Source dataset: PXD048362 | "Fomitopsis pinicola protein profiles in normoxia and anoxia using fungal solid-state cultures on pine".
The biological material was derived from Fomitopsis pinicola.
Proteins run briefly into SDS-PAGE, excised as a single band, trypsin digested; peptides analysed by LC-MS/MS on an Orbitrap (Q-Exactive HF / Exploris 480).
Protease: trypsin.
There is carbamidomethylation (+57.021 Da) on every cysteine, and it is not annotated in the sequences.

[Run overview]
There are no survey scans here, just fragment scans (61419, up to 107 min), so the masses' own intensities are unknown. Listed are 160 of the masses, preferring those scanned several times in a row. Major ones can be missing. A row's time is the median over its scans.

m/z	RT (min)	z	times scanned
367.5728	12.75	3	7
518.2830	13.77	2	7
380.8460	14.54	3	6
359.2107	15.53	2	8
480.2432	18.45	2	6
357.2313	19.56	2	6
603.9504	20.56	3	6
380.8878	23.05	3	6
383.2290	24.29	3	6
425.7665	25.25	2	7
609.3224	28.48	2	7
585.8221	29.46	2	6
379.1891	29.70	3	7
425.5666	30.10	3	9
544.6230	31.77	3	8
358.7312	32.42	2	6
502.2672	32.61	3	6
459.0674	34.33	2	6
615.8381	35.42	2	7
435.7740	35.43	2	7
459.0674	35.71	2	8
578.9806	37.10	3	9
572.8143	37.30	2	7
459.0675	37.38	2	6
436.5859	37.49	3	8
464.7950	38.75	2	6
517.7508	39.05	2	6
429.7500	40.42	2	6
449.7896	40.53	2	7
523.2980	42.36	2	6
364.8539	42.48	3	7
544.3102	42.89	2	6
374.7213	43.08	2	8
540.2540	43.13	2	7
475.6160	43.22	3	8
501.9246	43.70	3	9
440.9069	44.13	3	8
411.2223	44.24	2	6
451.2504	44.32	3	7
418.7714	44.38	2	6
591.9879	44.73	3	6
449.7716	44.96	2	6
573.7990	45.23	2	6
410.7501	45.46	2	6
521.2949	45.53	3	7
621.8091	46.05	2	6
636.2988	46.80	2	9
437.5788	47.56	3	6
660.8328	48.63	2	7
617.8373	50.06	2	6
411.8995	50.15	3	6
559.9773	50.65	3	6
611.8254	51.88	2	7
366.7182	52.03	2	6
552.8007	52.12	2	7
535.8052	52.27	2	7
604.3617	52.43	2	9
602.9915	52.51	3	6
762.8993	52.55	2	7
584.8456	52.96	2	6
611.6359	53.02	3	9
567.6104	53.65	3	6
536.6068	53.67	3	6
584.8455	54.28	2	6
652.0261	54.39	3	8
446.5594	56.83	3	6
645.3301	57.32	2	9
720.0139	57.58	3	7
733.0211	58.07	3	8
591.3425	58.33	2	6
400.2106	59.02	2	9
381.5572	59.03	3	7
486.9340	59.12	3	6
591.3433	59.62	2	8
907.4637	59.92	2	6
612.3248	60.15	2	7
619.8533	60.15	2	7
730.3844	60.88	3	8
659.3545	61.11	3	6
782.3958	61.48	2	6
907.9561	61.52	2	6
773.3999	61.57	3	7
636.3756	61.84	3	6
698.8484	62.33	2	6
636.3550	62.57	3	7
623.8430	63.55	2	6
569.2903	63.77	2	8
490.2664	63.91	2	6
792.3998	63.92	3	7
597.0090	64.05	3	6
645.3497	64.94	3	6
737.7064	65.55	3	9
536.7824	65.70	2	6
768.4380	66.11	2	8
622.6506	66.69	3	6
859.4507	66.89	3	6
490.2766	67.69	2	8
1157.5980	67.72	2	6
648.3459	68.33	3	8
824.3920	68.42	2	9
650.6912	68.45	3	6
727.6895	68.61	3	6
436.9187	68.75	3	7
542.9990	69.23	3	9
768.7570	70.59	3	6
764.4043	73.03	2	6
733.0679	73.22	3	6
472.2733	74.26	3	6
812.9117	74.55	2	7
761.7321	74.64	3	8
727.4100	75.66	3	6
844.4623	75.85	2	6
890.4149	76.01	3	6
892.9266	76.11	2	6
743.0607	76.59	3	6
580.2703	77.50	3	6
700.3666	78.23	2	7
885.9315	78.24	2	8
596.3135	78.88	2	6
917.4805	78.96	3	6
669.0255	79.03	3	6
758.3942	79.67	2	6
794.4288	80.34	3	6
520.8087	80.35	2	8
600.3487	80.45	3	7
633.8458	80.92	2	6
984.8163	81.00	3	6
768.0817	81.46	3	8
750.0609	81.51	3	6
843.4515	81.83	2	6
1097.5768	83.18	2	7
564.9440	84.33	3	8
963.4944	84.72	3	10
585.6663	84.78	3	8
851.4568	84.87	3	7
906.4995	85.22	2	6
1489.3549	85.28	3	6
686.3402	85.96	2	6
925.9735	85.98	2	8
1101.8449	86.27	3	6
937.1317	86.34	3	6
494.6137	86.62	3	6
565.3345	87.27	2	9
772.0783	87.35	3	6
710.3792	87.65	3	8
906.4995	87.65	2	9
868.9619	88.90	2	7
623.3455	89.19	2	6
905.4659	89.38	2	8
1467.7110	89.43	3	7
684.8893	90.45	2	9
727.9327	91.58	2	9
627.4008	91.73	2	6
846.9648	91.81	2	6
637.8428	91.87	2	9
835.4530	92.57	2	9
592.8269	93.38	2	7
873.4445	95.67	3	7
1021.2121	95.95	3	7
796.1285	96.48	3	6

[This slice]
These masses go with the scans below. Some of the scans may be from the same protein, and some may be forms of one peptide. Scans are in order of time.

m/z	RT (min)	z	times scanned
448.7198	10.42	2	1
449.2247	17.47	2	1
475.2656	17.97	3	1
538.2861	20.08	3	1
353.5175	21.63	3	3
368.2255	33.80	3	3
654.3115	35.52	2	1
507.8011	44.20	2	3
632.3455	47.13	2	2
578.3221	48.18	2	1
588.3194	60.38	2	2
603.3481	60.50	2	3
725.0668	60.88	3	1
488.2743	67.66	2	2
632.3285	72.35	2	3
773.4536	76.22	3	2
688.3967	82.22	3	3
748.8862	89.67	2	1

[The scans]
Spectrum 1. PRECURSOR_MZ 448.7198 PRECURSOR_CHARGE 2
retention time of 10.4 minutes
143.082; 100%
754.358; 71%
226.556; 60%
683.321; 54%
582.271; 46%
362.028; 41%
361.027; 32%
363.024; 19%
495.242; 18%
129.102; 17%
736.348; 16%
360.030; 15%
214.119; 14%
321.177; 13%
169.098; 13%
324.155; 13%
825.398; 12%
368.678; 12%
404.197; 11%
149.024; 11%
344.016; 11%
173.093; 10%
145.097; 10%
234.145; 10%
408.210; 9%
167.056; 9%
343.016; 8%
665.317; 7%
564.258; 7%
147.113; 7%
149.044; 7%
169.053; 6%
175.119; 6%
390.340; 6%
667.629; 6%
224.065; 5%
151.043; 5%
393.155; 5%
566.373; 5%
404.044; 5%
Peak labels:
y1-H2O	129.102
b2	143.082
AT-CO internal	145.097
y1	147.113
AT internal	173.093
b3	214.119
y2	234.145
y3	321.177
y8-H2O 2+	368.678
y9-H2O 2+	404.197
y4	408.210
y5	495.242
y6-H2O	564.258
y6	582.271
y7-H2O	665.317
y7	683.321
y8-H2O	736.348
y8	754.358
y9	825.398
Rank 1: AAATSSSSSK (prob. 0.99)

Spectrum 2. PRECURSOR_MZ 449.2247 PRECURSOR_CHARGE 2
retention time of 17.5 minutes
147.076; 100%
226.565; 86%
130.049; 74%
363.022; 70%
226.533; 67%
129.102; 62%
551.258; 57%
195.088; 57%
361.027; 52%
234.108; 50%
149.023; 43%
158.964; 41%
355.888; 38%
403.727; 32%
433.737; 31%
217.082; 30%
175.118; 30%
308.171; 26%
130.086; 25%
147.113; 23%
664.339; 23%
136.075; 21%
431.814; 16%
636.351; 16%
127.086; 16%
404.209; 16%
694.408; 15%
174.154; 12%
Peak labels: no assignments
Rank 1: unidentified

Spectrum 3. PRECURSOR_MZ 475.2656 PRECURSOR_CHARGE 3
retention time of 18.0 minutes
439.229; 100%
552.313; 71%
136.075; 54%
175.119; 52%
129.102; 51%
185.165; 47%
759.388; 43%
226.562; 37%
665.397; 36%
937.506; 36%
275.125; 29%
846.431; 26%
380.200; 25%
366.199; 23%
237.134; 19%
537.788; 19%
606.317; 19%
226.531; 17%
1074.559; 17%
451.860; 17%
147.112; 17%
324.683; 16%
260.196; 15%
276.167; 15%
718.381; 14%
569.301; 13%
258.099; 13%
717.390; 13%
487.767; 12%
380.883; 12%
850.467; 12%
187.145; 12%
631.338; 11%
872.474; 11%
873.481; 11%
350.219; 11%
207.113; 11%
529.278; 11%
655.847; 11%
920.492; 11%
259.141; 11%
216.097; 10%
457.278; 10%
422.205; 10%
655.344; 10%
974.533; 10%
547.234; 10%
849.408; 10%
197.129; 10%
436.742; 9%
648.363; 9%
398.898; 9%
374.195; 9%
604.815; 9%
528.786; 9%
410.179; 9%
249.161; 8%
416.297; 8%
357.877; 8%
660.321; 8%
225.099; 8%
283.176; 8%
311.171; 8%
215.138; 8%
Peak labels:
imm. Y	136.075
y1	175.119
a2	185.165
HS internal	225.099
VH internal	237.134
y2-NH3	259.141
HH internal	275.125
y2	276.167
b3	350.219
VHH internal	374.195
b7 2+	380.200
HSGQ internal	410.179
y3-NH3	422.205
b8 2+	436.742
y3	439.229
y9-H2O 2+	528.786
y9-NH3 2+	529.278
y9 2+	537.788
y4	552.313
y10 2+	606.317
b6	631.338
y5-NH3	648.363
y11 2+	655.847
y5	665.397
b7	759.388
y7	850.467
b8	872.474
b8 iso1	873.481
y8-NH3	920.492
y8	937.506
y9	1074.559
Rank 1: IVHHSGQLIYTR (prob. 0.99)

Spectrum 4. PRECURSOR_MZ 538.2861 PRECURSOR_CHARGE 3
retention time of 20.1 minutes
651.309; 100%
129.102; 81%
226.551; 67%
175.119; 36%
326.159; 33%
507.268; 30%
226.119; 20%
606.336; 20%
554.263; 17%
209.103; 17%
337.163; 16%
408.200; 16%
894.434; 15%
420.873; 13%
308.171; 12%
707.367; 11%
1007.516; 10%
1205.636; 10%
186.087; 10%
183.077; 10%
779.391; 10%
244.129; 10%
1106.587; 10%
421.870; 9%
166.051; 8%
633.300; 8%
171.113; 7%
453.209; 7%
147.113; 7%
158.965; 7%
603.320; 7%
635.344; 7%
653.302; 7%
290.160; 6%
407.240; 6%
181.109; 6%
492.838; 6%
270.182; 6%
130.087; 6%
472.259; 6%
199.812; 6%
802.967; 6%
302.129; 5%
Peak labels:
AV internal	171.113
y1	175.119
HA-CO internal	181.109
b2-NH3	183.077
HA internal	209.103
DK internal	244.129
AVV internal	270.182
HAV internal	308.171
y5 2+	326.159
b3	337.163
HAVV internal	407.240
b4	408.200
y3	453.209
b5	507.268
y4	554.263
b6	606.336
y5-H2O	633.300
y5	651.309
y7	894.434
y8	1007.516
y9	1106.587
Rank 1: AQHAVVLDKPTYDR (prob. 0.99)

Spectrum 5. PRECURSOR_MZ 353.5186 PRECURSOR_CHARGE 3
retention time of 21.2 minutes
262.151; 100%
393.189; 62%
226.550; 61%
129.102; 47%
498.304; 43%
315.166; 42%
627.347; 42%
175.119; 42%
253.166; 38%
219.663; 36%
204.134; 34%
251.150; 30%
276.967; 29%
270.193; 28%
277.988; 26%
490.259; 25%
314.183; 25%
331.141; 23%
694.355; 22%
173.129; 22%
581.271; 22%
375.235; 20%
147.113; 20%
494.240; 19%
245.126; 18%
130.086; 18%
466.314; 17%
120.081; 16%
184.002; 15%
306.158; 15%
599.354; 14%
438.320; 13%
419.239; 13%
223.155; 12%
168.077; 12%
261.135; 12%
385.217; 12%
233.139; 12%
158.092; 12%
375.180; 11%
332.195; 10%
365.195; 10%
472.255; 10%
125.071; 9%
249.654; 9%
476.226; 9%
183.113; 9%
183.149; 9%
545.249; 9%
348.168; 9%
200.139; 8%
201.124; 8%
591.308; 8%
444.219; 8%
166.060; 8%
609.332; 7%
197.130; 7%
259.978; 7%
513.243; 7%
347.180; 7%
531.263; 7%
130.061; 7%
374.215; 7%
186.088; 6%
Peak labels:
y1-NH3	158.092
y1	175.119
a2	200.139
y2-NH3	245.126
y2	262.151
b3-H2O	347.180
b3-NH3	348.168
b3	365.195
y3-H2O	375.180
y3	393.189
y4-H2O	476.226
y4	494.240
y5	581.271
y6	694.355
Rank 1: NLHISTMSR (prob. 0.99)

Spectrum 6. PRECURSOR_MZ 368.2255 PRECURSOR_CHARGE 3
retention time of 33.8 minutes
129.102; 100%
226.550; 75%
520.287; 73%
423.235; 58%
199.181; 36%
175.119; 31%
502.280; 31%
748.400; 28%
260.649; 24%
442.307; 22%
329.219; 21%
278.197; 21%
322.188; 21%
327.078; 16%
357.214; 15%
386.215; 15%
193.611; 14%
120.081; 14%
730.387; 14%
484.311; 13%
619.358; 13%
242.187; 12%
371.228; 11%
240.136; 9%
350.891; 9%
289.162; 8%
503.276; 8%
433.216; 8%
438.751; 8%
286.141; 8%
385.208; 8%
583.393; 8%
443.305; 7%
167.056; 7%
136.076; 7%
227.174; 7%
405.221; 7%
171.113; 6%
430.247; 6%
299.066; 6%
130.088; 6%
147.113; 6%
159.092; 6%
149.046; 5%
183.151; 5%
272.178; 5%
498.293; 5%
Peak labels:
imm. F	120.081
y1	175.119
a2	199.181
b2	227.174
IK internal	242.187
y4 2+	260.649
y2	322.188
KEV internal	357.214
IKE internal	371.228
y3-H2O	405.221
y3	423.235
y7 2+	438.751
b4	484.311
y4-H2O	502.280
y4	520.287
y5	619.358
y6-H2O	730.387
y6	748.400
Rank 1: IIKEVPTFR (prob. 0.99)

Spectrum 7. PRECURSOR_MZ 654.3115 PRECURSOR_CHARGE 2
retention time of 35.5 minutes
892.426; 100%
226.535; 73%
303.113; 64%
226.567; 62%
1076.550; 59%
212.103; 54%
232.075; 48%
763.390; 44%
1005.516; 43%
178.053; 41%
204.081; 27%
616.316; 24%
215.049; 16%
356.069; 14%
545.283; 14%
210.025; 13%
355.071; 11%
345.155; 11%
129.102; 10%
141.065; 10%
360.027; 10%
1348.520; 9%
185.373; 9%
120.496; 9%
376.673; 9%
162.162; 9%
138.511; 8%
Peak labels: no assignments
Rank 1: none found

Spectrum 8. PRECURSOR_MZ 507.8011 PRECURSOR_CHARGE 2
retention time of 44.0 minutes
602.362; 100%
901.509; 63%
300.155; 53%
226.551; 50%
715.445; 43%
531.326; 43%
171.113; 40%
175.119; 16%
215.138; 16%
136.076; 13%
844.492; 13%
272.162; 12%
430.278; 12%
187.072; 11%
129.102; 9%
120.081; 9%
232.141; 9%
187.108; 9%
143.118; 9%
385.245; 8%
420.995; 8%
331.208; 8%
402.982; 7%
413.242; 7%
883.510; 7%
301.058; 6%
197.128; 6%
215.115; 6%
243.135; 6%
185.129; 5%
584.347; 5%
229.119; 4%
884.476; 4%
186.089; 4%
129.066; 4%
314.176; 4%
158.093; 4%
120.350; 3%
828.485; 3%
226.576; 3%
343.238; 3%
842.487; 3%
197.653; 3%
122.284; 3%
Peak labels:
a2	143.118
y1-NH3	158.093
b2	171.113
y1	175.119
IA internal	185.129
GE internal	187.072
y2-NH3	215.115
EI-CO internal	215.138
y2	232.141
EI internal	243.135
a3	272.162
b3	300.155
y3	331.208
a4	385.245
b4	413.242
y4	430.278
y5	531.326
y6-H2O	584.347
y6	602.362
y7	715.445
y8	844.492
y9-H2O	883.510
y9-NH3	884.476
y9	901.509
Rank 1: IGEIATVVGR (prob. 0.99)

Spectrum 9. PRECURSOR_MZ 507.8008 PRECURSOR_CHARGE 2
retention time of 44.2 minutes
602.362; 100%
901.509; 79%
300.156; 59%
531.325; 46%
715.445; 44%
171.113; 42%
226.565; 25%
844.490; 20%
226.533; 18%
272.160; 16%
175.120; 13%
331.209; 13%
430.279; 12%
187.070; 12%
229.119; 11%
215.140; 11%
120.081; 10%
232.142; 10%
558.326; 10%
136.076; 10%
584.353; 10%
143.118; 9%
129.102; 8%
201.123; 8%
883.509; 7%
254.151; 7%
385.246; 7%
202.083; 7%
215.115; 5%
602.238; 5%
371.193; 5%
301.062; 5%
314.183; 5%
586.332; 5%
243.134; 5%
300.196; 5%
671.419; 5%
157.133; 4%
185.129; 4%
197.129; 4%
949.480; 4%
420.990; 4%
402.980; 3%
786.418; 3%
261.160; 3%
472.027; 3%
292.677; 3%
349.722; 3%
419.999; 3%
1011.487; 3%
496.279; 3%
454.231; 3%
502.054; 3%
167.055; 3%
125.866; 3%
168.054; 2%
Same precursor as scan 8 and at about the same time. Shared peaks include that scan's y2, y3, y4, y5, y6, y7, y8 and y9.
Peak labels:
a2	143.118
IA-CO internal	157.133
b2	171.113
y1	175.120
IA internal	185.129
GE internal	187.070
TV internal	201.123
y2-NH3	215.115
EI-CO internal	215.140
y2	232.142
EI internal	243.134
a3	272.160
y6-H2O 2+	292.677
b3	300.156
y3-NH3	314.183
y3	331.209
GEIA internal	371.193
IATV internal	385.246
y4	430.279
y5	531.325
y6-H2O	584.353
y6	602.362
y7	715.445
y8	844.490
y9	901.509
Rank 1: IGEIATVVGR (prob. 0.99)

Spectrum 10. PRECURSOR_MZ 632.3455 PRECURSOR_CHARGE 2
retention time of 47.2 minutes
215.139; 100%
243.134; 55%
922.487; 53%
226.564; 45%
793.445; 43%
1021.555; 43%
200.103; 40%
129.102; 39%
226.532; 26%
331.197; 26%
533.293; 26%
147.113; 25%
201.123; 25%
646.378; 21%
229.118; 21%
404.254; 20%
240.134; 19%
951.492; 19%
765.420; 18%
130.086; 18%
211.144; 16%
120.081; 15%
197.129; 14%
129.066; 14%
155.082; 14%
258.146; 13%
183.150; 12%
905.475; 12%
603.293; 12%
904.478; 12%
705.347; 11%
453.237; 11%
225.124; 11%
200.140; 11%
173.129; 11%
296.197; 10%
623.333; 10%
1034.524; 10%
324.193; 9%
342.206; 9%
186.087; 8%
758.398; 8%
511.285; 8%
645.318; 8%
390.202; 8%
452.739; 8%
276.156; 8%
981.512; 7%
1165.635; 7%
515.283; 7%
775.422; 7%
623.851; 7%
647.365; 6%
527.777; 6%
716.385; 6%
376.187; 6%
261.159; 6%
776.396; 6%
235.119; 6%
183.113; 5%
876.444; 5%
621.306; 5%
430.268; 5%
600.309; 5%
Peak labels:
imm. F	120.081
y1-H2O	129.102
y1-NH3	130.086
y1	147.113
VE-CO internal	201.123
a2	215.139
b2-H2O	225.124
VE internal	229.118
b2	243.134
y2-H2O	258.146
FI internal	261.159
y2	276.156
b3-H2O	324.193
b3	342.206
VEF internal	376.187
EFI internal	390.202
y3	404.254
y7-H2O 2+	452.739
b4-H2O	453.237
y8 2+	511.285
y4-H2O	515.283
y4	533.293
b5-H2O	600.309
prec-H2O 2+	623.333
y5	646.378
y6	793.445
y7-H2O	904.478
y7-H2O iso1	905.475
y7	922.487
y8	1021.555
Rank 1: ELVEFIEKEK (prob. 0.99)

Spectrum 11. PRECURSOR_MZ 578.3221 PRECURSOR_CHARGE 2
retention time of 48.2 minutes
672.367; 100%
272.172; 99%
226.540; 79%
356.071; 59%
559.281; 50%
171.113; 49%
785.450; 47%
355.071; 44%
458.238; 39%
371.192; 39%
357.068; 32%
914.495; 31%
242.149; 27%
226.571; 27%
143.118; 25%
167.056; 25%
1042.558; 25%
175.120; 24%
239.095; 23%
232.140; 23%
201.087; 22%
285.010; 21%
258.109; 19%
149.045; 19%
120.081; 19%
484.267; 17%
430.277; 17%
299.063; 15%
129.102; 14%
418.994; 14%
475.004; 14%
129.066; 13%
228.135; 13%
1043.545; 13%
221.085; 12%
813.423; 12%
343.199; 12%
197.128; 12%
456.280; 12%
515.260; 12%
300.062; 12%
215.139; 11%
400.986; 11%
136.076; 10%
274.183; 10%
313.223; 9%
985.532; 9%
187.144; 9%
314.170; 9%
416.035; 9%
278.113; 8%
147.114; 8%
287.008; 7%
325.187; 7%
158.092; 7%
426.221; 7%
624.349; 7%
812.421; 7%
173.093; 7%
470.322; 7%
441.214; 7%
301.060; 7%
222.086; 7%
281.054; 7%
Peak labels:
a2	143.118
y1-NH3	158.092
b2	171.113
y1	175.120
y2	232.140
b3	242.149
GAE internal	258.109
AEI internal	314.170
a4	343.199
b4	371.192
y4-NH3	441.214
a5	456.280
y4	458.238
b5	484.267
y5	559.281
y6	672.367
y7	785.450
y8	914.495
y9	985.532
y10	1042.558
Rank 1: LGAEILTPEGR (prob. 0.99)

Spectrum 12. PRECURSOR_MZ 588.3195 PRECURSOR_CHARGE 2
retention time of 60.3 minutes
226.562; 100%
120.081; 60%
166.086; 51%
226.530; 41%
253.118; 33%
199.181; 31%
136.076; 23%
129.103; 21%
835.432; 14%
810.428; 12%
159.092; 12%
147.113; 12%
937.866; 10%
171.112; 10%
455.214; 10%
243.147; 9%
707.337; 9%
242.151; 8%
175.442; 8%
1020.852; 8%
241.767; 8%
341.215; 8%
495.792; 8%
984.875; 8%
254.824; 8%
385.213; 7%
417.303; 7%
Peak labels:
imm. F	120.081
y1	166.086
a2	199.181
NK internal	243.147
y2	253.118
b3	341.215
PEDI internal	455.214
y6	707.337
b7	810.428
y7	835.432
Rank 1: LLNKPEDISF (prob. 0.99)

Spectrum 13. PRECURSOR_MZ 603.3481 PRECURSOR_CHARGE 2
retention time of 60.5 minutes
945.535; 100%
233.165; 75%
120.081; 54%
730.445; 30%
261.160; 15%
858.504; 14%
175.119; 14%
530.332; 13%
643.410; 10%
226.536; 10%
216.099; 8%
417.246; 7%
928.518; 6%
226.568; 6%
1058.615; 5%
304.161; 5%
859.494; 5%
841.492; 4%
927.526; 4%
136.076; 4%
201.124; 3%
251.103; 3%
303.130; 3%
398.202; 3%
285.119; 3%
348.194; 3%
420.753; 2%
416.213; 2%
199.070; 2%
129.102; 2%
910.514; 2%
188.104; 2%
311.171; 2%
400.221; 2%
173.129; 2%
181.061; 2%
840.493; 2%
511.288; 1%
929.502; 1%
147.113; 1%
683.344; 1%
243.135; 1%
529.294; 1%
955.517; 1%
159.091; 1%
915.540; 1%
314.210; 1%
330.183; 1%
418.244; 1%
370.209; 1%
Peak labels:
imm. F	120.081
IS-CO internal	173.129
y1	175.119
SQ-CO internal	188.104
IS internal	201.124
SQ internal	216.099
a2	233.165
IE internal	243.135
b2	261.160
SQS-H2O internal	285.119
SQS internal	303.130
y2	304.161
SIL internal	314.210
b3-H2O	330.183
b3	348.194
y3-NH3	400.221
ISQS internal	416.213
y3	417.246
y7-H2O 2+	420.753
y4	530.332
y5	643.410
y6	730.445
y7-H2O	840.493
y7	858.504
y8-H2O	927.526
y8-NH3	928.518
y8	945.535
y9	1058.615
Rank 1: FISQSILIER (prob. 0.99)

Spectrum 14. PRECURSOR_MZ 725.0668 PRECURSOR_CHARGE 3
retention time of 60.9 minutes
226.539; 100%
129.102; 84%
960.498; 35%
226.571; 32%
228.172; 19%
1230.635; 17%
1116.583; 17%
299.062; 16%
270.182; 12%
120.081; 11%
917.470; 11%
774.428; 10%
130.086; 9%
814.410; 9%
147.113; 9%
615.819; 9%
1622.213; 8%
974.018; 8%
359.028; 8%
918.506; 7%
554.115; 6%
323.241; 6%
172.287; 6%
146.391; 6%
Peak labels:
imm. F	120.081
y1-H2O	129.102
y1-NH3	130.086
y1	147.113
b2	228.172
GLV internal	270.182
b3-H2O	323.241
y12 2+	615.819
y7	774.428
y9	960.498
y11	1116.583
y12	1230.635
Rank 1: VKIAFDGLVNGVGEEGKDVVK (prob. 0.90)

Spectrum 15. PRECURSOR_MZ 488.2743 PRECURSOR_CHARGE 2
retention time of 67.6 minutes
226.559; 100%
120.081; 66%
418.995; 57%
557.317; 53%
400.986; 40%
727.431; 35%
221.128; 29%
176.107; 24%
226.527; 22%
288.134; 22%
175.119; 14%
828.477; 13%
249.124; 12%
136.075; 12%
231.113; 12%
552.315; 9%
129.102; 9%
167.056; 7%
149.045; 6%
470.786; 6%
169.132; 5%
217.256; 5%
Peak labels:
imm. F	120.081
y1	175.119
a2	221.128
b2-H2O	231.113
b2	249.124
b3-H2O	288.134
y4	557.317
y6	727.431
y7	828.477
Rank 1: FTGLPVWR (prob. 0.99)

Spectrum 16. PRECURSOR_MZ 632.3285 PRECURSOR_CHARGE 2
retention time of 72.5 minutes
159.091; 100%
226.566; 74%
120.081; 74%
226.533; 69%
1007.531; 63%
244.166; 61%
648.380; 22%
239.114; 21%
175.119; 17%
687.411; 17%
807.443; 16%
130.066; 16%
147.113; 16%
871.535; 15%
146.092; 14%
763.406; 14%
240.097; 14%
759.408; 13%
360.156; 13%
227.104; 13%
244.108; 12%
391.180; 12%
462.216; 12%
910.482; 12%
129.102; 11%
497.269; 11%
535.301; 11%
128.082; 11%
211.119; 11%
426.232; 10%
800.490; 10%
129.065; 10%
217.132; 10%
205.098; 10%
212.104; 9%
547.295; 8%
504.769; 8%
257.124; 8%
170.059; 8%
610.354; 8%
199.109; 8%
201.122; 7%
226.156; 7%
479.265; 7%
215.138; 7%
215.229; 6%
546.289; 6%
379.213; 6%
Peak labels:
imm. F	120.081
y1	175.119
b2-H2O	239.114
b2-NH3	240.097
b2	257.124
PFD internal	360.156
y3	379.213
y5	535.301
y6	648.380
y7	763.406
y8	910.482
y9	1007.531
Rank 1: QQPFDLGVGFR (prob. 0.99)

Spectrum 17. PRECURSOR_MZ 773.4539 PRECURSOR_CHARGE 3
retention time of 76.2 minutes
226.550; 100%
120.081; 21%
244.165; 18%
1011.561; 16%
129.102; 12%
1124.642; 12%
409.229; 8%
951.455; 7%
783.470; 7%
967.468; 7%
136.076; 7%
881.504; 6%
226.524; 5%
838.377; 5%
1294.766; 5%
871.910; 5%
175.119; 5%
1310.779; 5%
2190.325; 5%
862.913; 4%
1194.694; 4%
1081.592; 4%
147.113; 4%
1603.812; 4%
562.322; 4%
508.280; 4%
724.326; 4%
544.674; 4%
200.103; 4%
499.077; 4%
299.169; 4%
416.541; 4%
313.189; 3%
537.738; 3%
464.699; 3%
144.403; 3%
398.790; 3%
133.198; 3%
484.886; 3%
Peak labels:
b2-NH3 2+	120.081
y1-H2O	129.102
y1	147.113
y2	244.165
LGQ internal	299.169
VNV internal	313.189
b7	783.470
y8	881.504
y10	1124.642
Rank 1: VREIATILGQLDKPIDVNVPK (prob. 0.90)

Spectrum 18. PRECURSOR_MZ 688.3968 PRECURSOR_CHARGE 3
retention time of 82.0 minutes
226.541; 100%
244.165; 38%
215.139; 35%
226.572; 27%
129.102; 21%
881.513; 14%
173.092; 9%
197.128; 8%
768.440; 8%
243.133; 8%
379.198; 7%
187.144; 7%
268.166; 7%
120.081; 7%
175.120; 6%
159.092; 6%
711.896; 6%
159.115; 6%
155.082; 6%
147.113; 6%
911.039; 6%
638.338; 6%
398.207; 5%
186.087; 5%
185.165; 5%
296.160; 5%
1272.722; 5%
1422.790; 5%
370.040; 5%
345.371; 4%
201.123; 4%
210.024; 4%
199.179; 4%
Relative to scan 17, the neutral mass is about 255.17 Da lighter. Recurring here: that scan's y1, y2 and y8.
Peak labels:
y1-H2O	129.102
y1	147.113
a2	215.139
b2	243.133
y2	244.165
b3-H2O	296.160
y13 2+	711.896
y14 2+	768.440
y8	881.513
y17 2+	911.039
y13	1422.790
Rank 1: EIATILGQLDKPIDVNVPK (prob. 0.90)

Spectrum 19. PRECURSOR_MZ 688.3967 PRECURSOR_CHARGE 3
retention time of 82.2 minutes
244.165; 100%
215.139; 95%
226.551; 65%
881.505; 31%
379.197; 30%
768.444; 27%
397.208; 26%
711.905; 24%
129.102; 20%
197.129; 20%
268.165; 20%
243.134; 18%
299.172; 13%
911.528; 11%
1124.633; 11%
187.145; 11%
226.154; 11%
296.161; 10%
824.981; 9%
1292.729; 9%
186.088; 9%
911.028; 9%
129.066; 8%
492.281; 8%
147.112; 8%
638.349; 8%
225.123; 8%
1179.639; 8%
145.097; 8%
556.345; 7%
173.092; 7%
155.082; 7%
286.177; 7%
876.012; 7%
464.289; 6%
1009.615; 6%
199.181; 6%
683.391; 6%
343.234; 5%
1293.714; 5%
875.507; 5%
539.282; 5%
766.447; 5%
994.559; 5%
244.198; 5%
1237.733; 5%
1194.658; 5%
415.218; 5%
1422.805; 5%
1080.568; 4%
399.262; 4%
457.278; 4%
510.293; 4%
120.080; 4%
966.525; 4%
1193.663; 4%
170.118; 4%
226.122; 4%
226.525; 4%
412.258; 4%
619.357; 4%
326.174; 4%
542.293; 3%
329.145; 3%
Same precursor as scan 18 and at about the same time. The peaks in common include scan 18's b2, y1, y2, y8, y13, y13 2+, y14 2+ and y17 2+.
Peak labels:
y1-H2O	129.102
AT-CO internal	145.097
y1	147.112
AT-H2O internal	155.082
AT internal	173.092
GQ internal	186.088
VP internal	197.129
a2	215.139
b2-H2O	225.123
y2-H2O	226.154
b2	243.134
y2	244.165
a3	286.177
b3-H2O	296.161
LGQ internal	299.172
PID internal	326.174
DVN internal	329.145
y3	343.234
b4-H2O	397.208
IATI internal	399.262
ILGQ internal	412.258
b4	415.218
y4	457.278
b5-H2O	510.293
PIDVN internal	539.282
y5	556.345
y11 2+	619.357
PIDVNV internal	638.349
y12 2+	683.391
y13 2+	711.905
y7-H2O	766.447
y14 2+	768.444
y15 2+	824.981
y16 2+	875.507
y16 2+ iso1	876.012
y8	881.505
y17 2+	911.028
y17 2+ iso1	911.528
y9	1009.615
y10	1124.633
y11	1237.733
y13	1422.805
Rank 1: EIATILGQLDKPIDVNVPK (prob. 0.99)

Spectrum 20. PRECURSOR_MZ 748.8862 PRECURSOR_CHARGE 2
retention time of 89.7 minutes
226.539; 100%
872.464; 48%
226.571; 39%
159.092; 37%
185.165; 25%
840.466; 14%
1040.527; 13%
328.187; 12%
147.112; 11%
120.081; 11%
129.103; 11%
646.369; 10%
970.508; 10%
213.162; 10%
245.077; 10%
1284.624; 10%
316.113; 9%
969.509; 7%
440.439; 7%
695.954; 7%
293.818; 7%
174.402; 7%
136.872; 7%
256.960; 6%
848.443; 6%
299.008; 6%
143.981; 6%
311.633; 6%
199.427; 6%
Peak labels:
imm. F	120.081
y1-H2O	129.103
y1	147.112
a2	185.165
b2	213.162
DEA internal	316.113
b3	328.187
y8	840.466
y9	969.509
y10	1040.527
y12	1284.624
Rank 1: VLDEAEGFASAFLK (prob. 0.90)

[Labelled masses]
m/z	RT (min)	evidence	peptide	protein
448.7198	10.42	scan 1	AAATSSSSSK	40S ribosomal protein S25 (S8EII4)
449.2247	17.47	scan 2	unlabelled	-
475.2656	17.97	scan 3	IVHHSGQLIYTR	40S ribosomal protein S25 (S8EII4)
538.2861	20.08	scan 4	AQHAVVLDKPTYDR	40S ribosomal protein S25 (S8EII4)
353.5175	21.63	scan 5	NLHISTMSR	2,3-bisphosphoglycerate-independent phosphoglycerate mutase (S8E343)
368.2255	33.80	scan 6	IIKEVPTFR	40S ribosomal protein S25 (S8EII4)
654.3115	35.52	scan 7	unlabelled	-
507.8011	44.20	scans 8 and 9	IGEIATVVGR	2,3-bisphosphoglycerate-independent phosphoglycerate mutase (S8E343)
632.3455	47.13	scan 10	ELVEFIEKEK	2,3-bisphosphoglycerate-independent phosphoglycerate mutase (S8E343)
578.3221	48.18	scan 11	LGAEILTPEGR	Phosphoglycerate mutase-like protein (S8EKX8)
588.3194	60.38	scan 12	LLNKPEDISF	NAD-binding protein (S8FCE7)
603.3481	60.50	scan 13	FISQSILIER	40S ribosomal protein S25 (S8EII4)
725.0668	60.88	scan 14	VKIAFDGLVNGVGEEGKDVVK	2,3-bisphosphoglycerate-independent phosphoglycerate mutase (S8E343)
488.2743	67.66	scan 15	FTGLPVWR	Phosphoglycerate mutase-like protein (S8EKX8)
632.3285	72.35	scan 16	QQPFDLGVGFR	Phosphoglycerate mutase-like protein (S8EKX8)
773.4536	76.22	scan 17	VREIATILGQLDKPIDVNVPK	2,3-bisphosphoglycerate-independent phosphoglycerate mutase (S8E343)
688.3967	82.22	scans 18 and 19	EIATILGQLDKPIDVNVPK	2,3-bisphosphoglycerate-independent phosphoglycerate mutase (S8E343)
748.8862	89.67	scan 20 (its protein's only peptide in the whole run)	VLDEAEGFASAFLK	Cytochrome P450 (S8G193) (rests on one peptide)

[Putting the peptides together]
- Scans 1, 3, 4, 6 and 13: 5 peptides of 40S ribosomal protein S25 (FOMPIDRAFT_1022498, S8EII4, Fomitopsis schrenkii). These scans cover residues 6-15, 31-63 and 87-98 of its 105 residues.
- Scans 5, 8, 9, 10, 14, 17, 18 and 19: 6 peptides of 2,3-bisphosphoglycerate-independent phosphoglycerate mutase (FOMPIDRAFT_1024867, S8E343, Fomitopsis schrenkii). These scans cover residues 170-189, 202-222 and 265-294 of its 520 residues.
- Scans 11, 15 and 16: 3 peptides of Phosphoglycerate mutase-like protein (FOMPIDRAFT_1022123, S8EKX8, Fomitopsis schrenkii). These scans cover residues 186-207 and 217-224 of its 567 residues.